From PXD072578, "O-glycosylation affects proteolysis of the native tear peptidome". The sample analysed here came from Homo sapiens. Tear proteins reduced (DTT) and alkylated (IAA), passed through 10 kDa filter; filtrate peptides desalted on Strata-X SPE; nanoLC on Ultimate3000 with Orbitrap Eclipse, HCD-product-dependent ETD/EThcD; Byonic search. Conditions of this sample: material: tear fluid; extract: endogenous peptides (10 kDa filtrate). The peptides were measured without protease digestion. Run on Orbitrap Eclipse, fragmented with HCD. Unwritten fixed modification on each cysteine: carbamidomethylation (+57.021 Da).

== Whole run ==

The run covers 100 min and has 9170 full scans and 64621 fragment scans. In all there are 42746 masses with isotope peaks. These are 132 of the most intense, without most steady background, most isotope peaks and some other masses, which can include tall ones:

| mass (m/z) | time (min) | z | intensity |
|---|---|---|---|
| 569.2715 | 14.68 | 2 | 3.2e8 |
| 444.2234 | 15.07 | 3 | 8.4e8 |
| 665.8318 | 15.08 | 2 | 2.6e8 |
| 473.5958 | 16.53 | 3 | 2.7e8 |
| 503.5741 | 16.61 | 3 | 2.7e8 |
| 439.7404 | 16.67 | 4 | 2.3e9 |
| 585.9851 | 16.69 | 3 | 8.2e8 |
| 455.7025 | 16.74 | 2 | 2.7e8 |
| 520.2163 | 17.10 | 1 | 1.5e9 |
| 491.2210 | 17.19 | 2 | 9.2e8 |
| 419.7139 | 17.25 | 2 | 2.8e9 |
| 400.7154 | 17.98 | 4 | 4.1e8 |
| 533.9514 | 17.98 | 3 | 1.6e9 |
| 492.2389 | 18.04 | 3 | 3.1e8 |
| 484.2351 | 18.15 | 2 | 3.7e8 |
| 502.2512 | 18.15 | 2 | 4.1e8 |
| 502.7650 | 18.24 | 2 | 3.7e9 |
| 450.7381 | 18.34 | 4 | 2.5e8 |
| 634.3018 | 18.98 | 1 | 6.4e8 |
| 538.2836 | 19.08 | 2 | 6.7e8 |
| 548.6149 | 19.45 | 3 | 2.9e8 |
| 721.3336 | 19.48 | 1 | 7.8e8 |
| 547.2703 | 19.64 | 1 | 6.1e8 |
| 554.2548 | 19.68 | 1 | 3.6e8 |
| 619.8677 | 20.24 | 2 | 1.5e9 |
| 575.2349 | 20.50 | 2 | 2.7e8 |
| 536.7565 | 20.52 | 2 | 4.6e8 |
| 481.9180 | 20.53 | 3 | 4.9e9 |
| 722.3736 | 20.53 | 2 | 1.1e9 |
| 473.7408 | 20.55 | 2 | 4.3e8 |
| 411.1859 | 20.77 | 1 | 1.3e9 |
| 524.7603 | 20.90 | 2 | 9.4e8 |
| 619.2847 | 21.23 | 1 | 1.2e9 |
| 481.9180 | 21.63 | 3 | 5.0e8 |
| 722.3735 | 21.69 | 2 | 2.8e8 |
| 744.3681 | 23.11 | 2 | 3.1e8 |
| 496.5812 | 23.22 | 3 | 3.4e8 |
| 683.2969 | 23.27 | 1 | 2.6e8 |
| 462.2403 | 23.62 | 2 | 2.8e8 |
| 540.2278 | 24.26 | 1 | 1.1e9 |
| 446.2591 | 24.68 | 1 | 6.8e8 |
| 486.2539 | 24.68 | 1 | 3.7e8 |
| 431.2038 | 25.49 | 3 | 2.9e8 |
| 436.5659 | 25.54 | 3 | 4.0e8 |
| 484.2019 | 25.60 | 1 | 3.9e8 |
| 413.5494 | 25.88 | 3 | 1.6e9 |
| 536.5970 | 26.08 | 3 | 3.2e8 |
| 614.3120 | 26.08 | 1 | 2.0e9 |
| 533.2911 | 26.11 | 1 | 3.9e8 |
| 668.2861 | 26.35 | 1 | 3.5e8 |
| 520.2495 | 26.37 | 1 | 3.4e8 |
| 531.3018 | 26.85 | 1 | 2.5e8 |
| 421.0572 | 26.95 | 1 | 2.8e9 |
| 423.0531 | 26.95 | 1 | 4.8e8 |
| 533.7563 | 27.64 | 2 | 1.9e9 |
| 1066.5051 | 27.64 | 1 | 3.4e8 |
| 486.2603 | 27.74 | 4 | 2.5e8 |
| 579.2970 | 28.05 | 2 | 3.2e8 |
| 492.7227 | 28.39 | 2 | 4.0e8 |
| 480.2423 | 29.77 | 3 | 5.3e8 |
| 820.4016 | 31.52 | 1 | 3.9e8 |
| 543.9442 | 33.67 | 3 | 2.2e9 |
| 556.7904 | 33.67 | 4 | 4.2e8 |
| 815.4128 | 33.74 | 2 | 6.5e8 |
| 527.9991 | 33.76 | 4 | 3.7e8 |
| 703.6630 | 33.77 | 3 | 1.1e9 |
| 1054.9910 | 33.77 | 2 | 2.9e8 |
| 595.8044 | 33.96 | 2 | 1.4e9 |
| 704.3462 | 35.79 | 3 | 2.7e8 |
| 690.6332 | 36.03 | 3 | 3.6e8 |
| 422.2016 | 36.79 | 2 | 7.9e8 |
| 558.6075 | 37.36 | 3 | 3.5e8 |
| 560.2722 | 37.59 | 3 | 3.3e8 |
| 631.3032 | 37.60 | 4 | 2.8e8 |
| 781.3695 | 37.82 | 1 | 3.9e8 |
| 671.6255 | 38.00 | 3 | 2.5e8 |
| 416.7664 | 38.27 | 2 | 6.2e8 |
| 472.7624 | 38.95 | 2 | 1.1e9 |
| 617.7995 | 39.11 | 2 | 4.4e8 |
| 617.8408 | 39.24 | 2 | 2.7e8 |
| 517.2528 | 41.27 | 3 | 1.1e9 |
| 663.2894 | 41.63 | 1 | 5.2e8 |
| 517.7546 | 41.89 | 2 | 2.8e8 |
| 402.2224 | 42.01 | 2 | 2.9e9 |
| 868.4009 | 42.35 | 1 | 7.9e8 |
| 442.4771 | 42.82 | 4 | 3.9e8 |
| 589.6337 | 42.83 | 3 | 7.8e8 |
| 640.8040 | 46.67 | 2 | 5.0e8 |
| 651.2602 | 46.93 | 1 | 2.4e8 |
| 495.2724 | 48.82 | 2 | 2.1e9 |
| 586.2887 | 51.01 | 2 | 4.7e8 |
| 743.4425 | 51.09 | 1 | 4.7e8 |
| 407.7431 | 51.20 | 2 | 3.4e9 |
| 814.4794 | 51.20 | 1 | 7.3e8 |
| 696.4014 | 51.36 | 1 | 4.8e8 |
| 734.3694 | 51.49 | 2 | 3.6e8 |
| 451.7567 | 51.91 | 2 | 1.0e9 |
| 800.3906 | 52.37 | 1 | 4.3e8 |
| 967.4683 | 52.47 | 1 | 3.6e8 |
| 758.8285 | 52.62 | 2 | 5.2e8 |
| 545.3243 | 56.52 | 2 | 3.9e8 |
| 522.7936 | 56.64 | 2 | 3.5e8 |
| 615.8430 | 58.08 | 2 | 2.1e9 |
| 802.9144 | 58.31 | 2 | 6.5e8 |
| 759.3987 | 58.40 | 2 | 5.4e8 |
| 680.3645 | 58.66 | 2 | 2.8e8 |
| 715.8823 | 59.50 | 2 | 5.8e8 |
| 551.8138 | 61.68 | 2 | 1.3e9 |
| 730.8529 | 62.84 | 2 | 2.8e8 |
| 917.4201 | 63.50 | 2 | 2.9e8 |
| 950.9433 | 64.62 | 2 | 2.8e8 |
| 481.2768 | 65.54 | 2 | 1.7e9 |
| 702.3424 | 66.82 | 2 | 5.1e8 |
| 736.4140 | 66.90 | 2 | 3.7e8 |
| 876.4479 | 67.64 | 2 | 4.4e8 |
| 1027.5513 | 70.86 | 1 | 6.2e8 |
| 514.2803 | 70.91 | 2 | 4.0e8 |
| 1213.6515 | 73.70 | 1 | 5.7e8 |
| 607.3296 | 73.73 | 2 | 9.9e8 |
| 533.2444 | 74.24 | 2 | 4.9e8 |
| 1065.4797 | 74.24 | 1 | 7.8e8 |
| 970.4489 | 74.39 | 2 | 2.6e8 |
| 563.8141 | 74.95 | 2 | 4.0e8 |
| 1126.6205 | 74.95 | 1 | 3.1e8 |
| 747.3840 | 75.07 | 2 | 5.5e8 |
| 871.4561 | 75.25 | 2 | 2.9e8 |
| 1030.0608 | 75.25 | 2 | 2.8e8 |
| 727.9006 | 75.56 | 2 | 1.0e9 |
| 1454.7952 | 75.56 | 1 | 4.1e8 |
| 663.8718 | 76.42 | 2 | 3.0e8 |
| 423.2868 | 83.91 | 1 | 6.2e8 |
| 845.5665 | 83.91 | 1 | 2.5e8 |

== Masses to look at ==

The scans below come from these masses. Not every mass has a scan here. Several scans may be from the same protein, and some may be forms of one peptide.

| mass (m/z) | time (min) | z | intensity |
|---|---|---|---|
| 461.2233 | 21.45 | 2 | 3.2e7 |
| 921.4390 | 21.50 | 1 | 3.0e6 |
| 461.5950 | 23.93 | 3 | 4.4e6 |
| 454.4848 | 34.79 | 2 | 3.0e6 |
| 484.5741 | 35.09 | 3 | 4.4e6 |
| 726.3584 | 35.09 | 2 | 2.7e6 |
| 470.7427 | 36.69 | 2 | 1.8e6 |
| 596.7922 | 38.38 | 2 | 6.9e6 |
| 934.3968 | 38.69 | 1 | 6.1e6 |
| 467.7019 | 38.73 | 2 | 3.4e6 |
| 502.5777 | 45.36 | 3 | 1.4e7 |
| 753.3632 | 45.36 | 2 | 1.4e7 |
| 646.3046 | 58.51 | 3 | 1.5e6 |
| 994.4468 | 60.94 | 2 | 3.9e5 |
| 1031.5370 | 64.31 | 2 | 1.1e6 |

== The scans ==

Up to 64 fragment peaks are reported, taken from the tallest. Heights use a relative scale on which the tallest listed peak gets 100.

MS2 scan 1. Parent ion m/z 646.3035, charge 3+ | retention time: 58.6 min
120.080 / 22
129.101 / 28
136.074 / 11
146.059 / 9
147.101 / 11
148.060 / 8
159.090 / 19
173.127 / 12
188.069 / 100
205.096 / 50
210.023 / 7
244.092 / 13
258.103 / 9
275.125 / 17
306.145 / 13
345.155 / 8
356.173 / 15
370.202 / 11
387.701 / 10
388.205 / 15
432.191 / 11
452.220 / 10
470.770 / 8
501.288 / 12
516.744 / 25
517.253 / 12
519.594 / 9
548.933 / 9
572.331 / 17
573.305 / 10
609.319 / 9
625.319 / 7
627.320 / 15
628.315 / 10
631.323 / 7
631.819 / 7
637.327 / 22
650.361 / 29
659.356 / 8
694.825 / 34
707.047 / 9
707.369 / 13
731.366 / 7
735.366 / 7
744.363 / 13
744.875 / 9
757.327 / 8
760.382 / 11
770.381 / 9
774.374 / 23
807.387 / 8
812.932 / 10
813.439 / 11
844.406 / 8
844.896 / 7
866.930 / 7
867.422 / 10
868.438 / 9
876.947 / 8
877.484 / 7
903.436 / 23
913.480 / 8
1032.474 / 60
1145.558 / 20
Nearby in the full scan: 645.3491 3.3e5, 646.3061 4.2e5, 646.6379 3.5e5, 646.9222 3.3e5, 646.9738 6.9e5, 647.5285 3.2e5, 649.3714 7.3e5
Assignment: HHLLASDEEIQDVSGTW
Reliability: confident, 99%
Fragment assignments: {"159.090": "imm. W", "205.096": "y1", "244.092": "QD internal", "275.125": "b2", "306.145": "y2", "345.155": "y3-H2O", "370.202": "b3-H2O", "387.701": "b7++", "388.205": "b3", "432.191": "y4-H2O", "452.220": "b8++", "501.288": "b4", "516.744": "b9++", "572.331": "b5", "628.315": "b11-H2O++", "659.356": "b6", "694.825": "b12++", "735.366": "b13-H2O++", "744.363": "b13++", "774.374": "b7", "807.387": "b15-H2O++", "903.436": "b8", "1032.474": "b9", "1145.558": "b10"}

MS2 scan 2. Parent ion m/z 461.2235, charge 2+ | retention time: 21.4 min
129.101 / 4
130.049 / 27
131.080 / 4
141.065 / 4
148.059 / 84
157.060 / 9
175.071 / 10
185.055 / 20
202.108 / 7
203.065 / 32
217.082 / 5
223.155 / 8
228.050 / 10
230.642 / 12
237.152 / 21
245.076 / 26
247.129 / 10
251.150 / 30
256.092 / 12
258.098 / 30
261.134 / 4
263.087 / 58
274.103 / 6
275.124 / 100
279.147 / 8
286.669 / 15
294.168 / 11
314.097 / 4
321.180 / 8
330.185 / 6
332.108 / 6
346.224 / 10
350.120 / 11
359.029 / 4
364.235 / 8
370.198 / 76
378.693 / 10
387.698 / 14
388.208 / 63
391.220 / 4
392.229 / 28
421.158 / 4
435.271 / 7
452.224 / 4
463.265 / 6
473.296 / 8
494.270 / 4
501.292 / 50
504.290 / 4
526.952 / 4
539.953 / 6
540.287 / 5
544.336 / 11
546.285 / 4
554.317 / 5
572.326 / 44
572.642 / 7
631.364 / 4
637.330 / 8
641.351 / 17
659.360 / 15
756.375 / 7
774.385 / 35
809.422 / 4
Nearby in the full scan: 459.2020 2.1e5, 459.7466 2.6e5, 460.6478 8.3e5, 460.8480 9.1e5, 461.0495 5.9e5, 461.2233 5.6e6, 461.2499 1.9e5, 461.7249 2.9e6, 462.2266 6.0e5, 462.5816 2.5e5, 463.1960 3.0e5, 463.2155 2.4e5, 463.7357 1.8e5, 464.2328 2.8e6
Against scan 1, the neutral mass is about 1015.46 Da lighter. Recurring here: scan 1's b2, b3, b4, b5, b6, b7 and b7++.
Assignment: HHLLASDE
Reliability: confident, 99%
Fragment assignments: {"130.049": "y1-H2O", "148.059": "y1", "175.071": "SD-CO internal", "185.055": "SD-H2O internal", "203.065": "SD internal", "245.076": "y2-H2O", "247.129": "a2", "251.150": "b4++", "256.092": "ASD-H2O internal", "263.087": "y2", "274.103": "ASD internal", "275.124": "b2", "286.669": "b5++", "321.180": "b6-H2O++", "330.185": "b6++", "332.108": "y3-H2O", "350.120": "y3", "364.235": "HLL internal", "370.198": "b3-H2O", "378.693": "b7-H2O++", "387.698": "b7++", "388.208": "b3", "421.158": "y4", "435.271": "HLLA internal", "452.224": "precursor-H2O++", "473.296": "a4", "501.292": "b4", "544.336": "a5", "554.317": "b5-H2O", "572.326": "b5", "631.364": "a6", "641.351": "b6-H2O", "659.360": "b6", "756.375": "b7-H2O", "774.385": "b7"}

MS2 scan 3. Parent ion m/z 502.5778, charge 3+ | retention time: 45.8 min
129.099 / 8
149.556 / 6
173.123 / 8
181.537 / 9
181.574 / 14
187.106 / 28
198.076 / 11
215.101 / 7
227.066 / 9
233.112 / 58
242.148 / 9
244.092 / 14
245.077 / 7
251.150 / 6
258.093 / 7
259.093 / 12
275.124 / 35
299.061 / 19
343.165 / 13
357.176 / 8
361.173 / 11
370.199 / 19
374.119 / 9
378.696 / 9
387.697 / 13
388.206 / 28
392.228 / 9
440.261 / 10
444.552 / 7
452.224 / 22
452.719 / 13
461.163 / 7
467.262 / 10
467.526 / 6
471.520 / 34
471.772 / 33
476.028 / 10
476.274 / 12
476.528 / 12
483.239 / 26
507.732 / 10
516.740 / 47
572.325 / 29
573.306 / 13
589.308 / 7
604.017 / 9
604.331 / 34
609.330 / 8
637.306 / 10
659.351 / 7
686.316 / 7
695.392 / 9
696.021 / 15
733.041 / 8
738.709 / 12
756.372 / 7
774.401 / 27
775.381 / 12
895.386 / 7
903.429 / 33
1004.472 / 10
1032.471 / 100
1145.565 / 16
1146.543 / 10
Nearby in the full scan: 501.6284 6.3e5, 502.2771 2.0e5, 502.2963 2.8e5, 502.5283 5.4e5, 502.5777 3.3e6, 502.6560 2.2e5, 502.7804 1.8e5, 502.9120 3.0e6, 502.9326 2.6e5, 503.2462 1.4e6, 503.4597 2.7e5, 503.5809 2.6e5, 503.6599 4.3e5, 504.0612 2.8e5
Against scan 1, the neutral mass is about 431.18 Da lighter. Shared peaks include scan 1's b5, b6, b7++, b8, b8++, b9, b9++ and b10.
Assignment: HHLLASDEEIQDV
Reliability: confident, 99%
Fragment assignments: {"215.101": "y2-H2O", "227.066": "DE-H2O internal", "233.112": "y2", "242.148": "b4-H2O++", "244.092": "QD internal", "245.077": "DE internal", "251.150": "b4++", "259.093": "EE internal", "275.124": "b2", "343.165": "y3-H2O", "357.176": "IQD internal", "361.173": "y3", "370.199": "b3-H2O", "374.119": "DEE internal", "378.696": "b7-H2O++", "387.697": "b7++", "388.206": "b3", "452.224": "b8++", "507.732": "b9-H2O++", "516.740": "b9++", "572.325": "b5", "637.306": "b11++", "659.351": "b6", "686.316": "b12-NH3++", "756.372": "b7-H2O", "774.401": "b7", "903.429": "b8", "1004.472": "a9", "1032.471": "b9", "1145.565": "b10"}

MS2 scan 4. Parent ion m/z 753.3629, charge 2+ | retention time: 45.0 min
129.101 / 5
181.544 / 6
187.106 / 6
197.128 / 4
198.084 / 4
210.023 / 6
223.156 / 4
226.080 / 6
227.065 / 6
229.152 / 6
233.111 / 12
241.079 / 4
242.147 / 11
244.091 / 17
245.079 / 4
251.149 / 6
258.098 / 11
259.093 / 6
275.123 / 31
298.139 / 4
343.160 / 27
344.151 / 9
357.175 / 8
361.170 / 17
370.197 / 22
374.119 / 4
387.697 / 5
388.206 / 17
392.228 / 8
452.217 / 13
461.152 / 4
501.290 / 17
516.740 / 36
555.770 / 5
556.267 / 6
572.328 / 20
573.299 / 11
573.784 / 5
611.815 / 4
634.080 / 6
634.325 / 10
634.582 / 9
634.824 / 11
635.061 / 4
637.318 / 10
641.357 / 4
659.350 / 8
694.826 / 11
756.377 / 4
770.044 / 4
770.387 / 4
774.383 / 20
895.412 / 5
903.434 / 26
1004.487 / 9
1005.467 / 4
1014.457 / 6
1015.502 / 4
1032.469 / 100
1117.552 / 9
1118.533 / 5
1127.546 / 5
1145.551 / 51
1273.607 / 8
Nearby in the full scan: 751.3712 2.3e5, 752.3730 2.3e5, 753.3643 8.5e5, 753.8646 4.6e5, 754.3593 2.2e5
The same neutral mass as scan 3, in a different charge state. Shared peaks include scan 3's b8, b8++, b9, b9++, b10, b11++, y2 and y3.
Assignment: HHLLASDEEIQDV
Reliability: confident, 99%
Fragment assignments: {"223.156": "HL-CO internal", "233.111": "y2", "241.079": "EE-H2O internal", "242.147": "IQ internal", "244.091": "QD internal", "251.149": "HL internal", "259.093": "EE internal", "275.123": "b2", "343.160": "y3-H2O", "357.175": "IQD internal", "361.170": "y3", "370.197": "b3-H2O", "374.119": "DEE internal", "387.697": "b7++", "388.206": "b3", "452.217": "b8++", "461.152": "SDEE internal", "501.290": "b4", "516.740": "b9++", "572.328": "b5", "637.318": "b11++", "641.357": "b6-H2O", "659.350": "b6", "694.826": "b12++", "756.377": "b7-H2O", "774.383": "b7", "903.434": "b8", "1014.457": "b9-H2O", "1032.469": "b9", "1117.552": "a10", "1118.533": "y10", "1127.546": "b10-H2O", "1145.551": "b10", "1273.607": "b11"}

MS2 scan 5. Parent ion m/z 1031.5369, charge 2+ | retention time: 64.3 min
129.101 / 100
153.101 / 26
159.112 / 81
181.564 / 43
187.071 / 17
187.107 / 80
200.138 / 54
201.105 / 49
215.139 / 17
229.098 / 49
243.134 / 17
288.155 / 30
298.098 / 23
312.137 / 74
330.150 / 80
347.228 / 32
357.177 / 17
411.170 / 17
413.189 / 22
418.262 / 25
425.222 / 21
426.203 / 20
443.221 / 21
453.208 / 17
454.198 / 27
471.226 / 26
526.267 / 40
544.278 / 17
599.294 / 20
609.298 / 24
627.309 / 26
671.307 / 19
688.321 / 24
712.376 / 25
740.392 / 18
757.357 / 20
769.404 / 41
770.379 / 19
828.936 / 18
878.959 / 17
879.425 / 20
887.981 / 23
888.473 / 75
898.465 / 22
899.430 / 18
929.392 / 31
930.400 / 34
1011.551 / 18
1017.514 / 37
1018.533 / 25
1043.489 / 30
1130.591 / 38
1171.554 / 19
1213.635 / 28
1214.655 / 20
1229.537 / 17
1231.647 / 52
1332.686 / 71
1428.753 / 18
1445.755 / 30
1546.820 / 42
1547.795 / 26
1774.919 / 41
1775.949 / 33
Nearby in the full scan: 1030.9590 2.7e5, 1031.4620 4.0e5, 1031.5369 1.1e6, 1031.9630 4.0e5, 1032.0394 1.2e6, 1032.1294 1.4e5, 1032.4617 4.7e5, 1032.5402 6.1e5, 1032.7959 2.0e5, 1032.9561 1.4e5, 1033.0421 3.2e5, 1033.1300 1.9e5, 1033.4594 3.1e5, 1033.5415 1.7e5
Assignment: SVTPMTLTTLEGGNLEAKVT
Reliability: confident, 99%
Fragment assignments: {"159.112": "a2", "187.107": "b2", "288.155": "b3", "347.228": "y3", "357.177": "NLE internal", "418.262": "y4", "544.278": "PMTLT internal", "599.294": "b6-H2O", "712.376": "b7-H2O", "878.959": "y17-H2O++", "888.473": "y9", "1017.514": "y10", "1130.591": "y11", "1213.635": "y12-H2O", "1231.647": "y12", "1332.686": "y13", "1428.753": "y14-NH3", "1445.755": "y14", "1546.820": "y15", "1774.919": "y17"}

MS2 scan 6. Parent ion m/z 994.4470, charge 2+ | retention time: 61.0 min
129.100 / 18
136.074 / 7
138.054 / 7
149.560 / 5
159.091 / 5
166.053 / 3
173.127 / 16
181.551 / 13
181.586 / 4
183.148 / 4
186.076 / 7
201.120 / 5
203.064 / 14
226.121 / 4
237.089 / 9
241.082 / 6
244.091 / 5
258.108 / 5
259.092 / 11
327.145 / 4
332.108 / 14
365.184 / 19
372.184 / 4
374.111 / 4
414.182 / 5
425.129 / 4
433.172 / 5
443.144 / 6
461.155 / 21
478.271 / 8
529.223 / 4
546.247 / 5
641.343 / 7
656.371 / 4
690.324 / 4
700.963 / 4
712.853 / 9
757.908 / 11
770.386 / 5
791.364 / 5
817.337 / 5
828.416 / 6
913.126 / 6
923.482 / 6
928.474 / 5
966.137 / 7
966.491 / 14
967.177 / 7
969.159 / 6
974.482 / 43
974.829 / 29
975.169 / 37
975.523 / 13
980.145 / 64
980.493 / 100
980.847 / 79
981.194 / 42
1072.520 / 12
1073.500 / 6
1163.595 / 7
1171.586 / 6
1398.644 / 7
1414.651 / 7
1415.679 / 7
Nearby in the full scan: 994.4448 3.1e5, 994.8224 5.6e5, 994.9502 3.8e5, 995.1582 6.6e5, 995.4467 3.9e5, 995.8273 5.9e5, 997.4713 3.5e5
Assignment: SDEEIQDVSGTWYLKAM[Oxidation]
Reliability: confident, 99%
Fragment assignments: {"136.074": "imm. Y", "159.091": "imm. W", "166.053": "y1", "203.064": "b2", "237.089": "y2", "332.108": "b3", "365.184": "y3", "443.144": "b4-H2O", "461.155": "b4", "478.271": "y4", "641.343": "y5", "817.337": "b7", "928.474": "y7", "1072.520": "y9", "1171.586": "y10", "1414.651": "y12"}

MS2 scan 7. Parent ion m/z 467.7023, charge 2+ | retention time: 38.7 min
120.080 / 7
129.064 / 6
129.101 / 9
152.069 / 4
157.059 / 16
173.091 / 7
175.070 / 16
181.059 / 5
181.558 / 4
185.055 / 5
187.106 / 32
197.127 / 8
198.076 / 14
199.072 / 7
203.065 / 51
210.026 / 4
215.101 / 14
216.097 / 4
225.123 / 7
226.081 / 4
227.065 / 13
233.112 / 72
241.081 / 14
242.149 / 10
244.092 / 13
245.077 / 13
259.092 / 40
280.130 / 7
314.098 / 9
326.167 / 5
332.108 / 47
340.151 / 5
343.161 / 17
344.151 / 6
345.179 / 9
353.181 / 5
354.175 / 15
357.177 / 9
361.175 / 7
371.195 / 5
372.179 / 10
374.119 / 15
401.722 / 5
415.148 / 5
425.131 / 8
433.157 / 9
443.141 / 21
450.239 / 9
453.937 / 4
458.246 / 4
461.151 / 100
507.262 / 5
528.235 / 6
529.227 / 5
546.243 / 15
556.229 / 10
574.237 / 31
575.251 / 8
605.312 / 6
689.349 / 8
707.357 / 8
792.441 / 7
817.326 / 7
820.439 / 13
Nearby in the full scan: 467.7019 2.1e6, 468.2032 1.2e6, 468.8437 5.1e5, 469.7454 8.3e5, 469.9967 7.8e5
Relative to scan 4, this peptide measures about 571.32 Da lighter. The peaks in common include that scan's y2 and y3. Moved by the same mass: scan 4's b7 to 203.065 (b2 here), b8 to 332.108 (b3 here), b9 to 461.151 (b4 here), b10 to 574.237 (b5 here).
Assignment: SDEEIQDV
Reliability: fairly confident, 95%
Fragment assignments: {"175.070": "a2", "185.055": "b2-H2O", "203.065": "b2", "215.101": "y2-H2O", "216.097": "QD-CO internal", "227.065": "DE-H2O internal", "233.112": "y2", "241.081": "EE-H2O internal", "242.149": "IQ internal", "244.092": "QD internal", "245.077": "DE internal", "259.092": "EE internal", "314.098": "b3-H2O", "332.108": "b3", "343.161": "y3-H2O", "344.151": "y3-NH3", "353.181": "EIQ-H2O internal", "357.177": "IQD internal", "361.175": "y3", "371.195": "EIQ internal", "372.179": "EEI internal", "374.119": "DEE internal", "433.157": "a4", "443.141": "b4-H2O", "461.151": "b4", "546.243": "a5", "556.229": "b5-H2O", "574.237": "b5", "817.326": "b7"}

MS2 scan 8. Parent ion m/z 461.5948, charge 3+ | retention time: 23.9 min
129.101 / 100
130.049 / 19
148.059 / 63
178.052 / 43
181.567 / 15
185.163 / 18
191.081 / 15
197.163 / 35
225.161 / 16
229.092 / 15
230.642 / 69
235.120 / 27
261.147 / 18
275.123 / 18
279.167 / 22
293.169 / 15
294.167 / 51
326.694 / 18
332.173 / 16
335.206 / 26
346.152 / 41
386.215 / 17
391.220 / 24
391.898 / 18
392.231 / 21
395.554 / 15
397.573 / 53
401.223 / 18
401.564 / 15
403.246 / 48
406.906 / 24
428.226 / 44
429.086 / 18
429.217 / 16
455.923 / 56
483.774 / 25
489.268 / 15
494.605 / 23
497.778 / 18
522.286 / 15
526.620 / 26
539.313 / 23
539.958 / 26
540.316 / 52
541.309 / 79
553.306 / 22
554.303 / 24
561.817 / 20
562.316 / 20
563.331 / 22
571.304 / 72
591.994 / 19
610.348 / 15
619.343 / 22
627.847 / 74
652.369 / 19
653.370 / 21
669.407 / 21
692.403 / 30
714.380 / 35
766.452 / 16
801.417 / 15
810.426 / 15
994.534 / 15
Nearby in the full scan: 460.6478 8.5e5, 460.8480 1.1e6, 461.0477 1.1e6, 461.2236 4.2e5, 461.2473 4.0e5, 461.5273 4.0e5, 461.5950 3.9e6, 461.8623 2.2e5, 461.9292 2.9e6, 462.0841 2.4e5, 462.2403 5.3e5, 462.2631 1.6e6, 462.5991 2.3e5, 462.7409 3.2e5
Assignment: KLVGRDPKNNLE
Reliability: confident, 99%
Fragment assignments: {"130.049": "y1-H2O", "148.059": "y1", "225.161": "b2-NH3", "261.147": "y2", "326.694": "b6-NH3++", "335.206": "b6++", "428.226": "VGRD internal", "455.923": "precursor-NH3+++", "553.306": "b10-NH3++", "561.817": "b10++", "562.316": "b10++ isotope", "571.304": "y10++", "627.847": "y11++", "652.369": "b6-NH3", "669.407": "b6", "714.380": "y6", "766.452": "b7"}

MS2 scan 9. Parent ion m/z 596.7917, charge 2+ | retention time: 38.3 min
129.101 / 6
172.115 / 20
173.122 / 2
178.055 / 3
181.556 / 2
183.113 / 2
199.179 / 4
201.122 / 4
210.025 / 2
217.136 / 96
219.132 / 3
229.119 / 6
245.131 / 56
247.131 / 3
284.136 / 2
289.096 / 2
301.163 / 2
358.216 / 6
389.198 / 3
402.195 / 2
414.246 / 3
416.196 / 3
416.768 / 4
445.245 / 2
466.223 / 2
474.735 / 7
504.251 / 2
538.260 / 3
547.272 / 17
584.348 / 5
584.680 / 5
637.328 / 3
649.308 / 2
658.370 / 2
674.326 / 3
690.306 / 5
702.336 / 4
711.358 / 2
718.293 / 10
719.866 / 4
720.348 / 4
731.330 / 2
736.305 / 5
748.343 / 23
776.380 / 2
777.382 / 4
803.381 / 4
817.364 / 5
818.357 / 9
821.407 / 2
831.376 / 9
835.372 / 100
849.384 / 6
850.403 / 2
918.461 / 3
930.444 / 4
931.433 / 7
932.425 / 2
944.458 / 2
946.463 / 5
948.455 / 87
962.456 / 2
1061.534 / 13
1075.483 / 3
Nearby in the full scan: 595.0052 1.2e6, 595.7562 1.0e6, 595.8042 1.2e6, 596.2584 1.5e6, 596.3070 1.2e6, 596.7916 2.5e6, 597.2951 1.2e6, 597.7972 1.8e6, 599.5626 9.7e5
Assignment: MLISGRCQEV
Reliability: confident, 99%
Fragment assignments: {"183.113": "IS-H2O internal", "201.122": "IS internal", "217.136": "a2", "229.119": "y2-H2O", "245.131": "b2", "247.131": "y2", "289.096": "CQ internal", "301.163": "SGR internal", "358.216": "b3", "414.246": "ISGR internal", "445.245": "b4", "466.223": "y8-NH3++", "474.735": "y8++", "538.260": "b9++", "658.370": "b6", "748.343": "y6", "817.364": "y7-H2O", "818.357": "y7-NH3", "835.372": "y7", "918.461": "a8", "930.444": "y8-H2O", "931.433": "y8-NH3", "946.463": "b8", "948.455": "y8", "1061.534": "y9", "1075.483": "b9"}

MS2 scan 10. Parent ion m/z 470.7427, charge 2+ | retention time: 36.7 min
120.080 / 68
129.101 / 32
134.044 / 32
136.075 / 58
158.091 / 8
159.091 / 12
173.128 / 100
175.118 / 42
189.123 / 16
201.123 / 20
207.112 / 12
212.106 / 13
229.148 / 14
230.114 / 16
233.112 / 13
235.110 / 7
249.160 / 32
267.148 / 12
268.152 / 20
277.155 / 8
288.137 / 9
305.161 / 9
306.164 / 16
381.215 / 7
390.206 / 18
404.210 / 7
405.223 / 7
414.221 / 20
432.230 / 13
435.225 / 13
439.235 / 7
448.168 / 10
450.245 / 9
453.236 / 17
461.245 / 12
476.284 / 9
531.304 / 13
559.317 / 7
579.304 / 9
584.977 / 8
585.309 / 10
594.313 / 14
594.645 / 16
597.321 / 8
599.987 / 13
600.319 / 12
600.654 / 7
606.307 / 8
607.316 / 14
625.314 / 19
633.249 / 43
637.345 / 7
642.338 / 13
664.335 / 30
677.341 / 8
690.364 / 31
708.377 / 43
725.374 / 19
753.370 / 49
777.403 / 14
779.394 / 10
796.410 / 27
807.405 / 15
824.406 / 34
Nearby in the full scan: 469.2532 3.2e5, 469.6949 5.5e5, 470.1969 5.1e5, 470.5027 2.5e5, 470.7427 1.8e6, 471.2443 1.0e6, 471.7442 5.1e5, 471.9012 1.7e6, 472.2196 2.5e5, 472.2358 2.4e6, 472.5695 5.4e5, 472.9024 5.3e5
Assignment: YLKAMTVD
Reliability: fairly confident, 90%
Fragment assignments: {"134.044": "y1", "136.075": "imm. Y", "233.112": "y2", "249.160": "a2", "277.155": "b2", "476.284": "b4", "607.316": "b5", "664.335": "y6", "690.364": "b6-H2O", "708.377": "b6", "777.403": "y7"}

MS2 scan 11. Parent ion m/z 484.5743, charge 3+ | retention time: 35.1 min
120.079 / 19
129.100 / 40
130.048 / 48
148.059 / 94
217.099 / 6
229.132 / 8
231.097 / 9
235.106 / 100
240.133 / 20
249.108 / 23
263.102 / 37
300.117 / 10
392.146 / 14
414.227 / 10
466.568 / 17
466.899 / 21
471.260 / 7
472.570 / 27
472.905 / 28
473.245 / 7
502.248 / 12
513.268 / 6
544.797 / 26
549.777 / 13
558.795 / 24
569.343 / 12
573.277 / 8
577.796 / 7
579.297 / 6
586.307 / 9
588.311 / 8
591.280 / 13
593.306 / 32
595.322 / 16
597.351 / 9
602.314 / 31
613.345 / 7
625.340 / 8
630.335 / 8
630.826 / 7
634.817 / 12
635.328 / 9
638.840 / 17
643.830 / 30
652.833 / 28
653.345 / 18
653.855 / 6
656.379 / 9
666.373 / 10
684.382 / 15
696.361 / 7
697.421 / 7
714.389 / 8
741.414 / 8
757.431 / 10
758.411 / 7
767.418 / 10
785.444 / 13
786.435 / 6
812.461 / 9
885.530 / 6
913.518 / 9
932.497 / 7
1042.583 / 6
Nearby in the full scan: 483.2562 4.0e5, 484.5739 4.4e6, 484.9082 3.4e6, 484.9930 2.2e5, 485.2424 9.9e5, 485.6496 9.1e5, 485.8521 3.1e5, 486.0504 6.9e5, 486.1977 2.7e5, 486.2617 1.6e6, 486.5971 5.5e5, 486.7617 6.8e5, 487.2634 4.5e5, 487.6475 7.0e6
Assignment: DFEKAAGARGLSTE
Reliability: confident, 99%
Fragment assignments: {"120.079": "imm. F", "130.048": "y1-H2O", "148.059": "y1", "231.097": "y2-H2O", "235.106": "a2", "249.108": "y2", "263.102": "b2", "392.146": "b3", "502.248": "b10++", "558.795": "b11++", "573.277": "b5-H2O", "586.307": "y12-H2O++", "591.280": "b5", "593.306": "b12-H2O++", "595.322": "y12++", "602.314": "b12++", "643.830": "b13-H2O++", "652.833": "b13++", "932.497": "y10", "1042.583": "y11-H2O"}

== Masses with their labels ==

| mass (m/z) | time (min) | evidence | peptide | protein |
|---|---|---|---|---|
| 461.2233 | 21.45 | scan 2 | HHLLASDE | LCN1 (or a close relative) |
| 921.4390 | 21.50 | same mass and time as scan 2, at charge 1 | HHLLASDE | LCN1 (or a close relative) |
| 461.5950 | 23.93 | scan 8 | KLVGRDPKNNLE | LCN1 |
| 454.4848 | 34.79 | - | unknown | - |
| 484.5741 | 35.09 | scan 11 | DFEKAAGARGLSTE | LCN1 (or a close relative) |
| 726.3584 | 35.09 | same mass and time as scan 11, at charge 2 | DFEKAAGARGLSTE | LCN1 (or a close relative) |
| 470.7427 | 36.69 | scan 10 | YLKAMTVD | LCN1 (or a close relative) |
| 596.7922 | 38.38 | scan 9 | MLISGRCQEV | LCN1 |
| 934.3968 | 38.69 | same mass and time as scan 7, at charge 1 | SDEEIQDV | LCN1 (or a close relative) |
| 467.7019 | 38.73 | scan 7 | SDEEIQDV | LCN1 (or a close relative) |
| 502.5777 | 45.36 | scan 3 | HHLLASDEEIQDV | LCN1 (or a close relative) |
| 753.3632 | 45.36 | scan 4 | HHLLASDEEIQDV | LCN1 (or a close relative) |
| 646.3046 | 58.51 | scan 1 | HHLLASDEEIQDVSGTW | LCN1 (or a close relative) |
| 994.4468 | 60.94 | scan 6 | SDEEIQDVSGTWYLKAM[Oxidation] | LCN1 (or a close relative) |
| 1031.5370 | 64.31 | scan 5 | SVTPMTLTTLEGGNLEAKVT | LCN1 |

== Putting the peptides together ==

- Scans 1, 2, 3, 4, 5, 6, 7, 8, 9, 10 and 11: 10 peptides of Lipocalin-1 (LCN1, P31025). These scans cover residues 19-43, 53-82, 132-143 and 147-160 of its 176 residues. 7 of the peptides could also come from a close relative.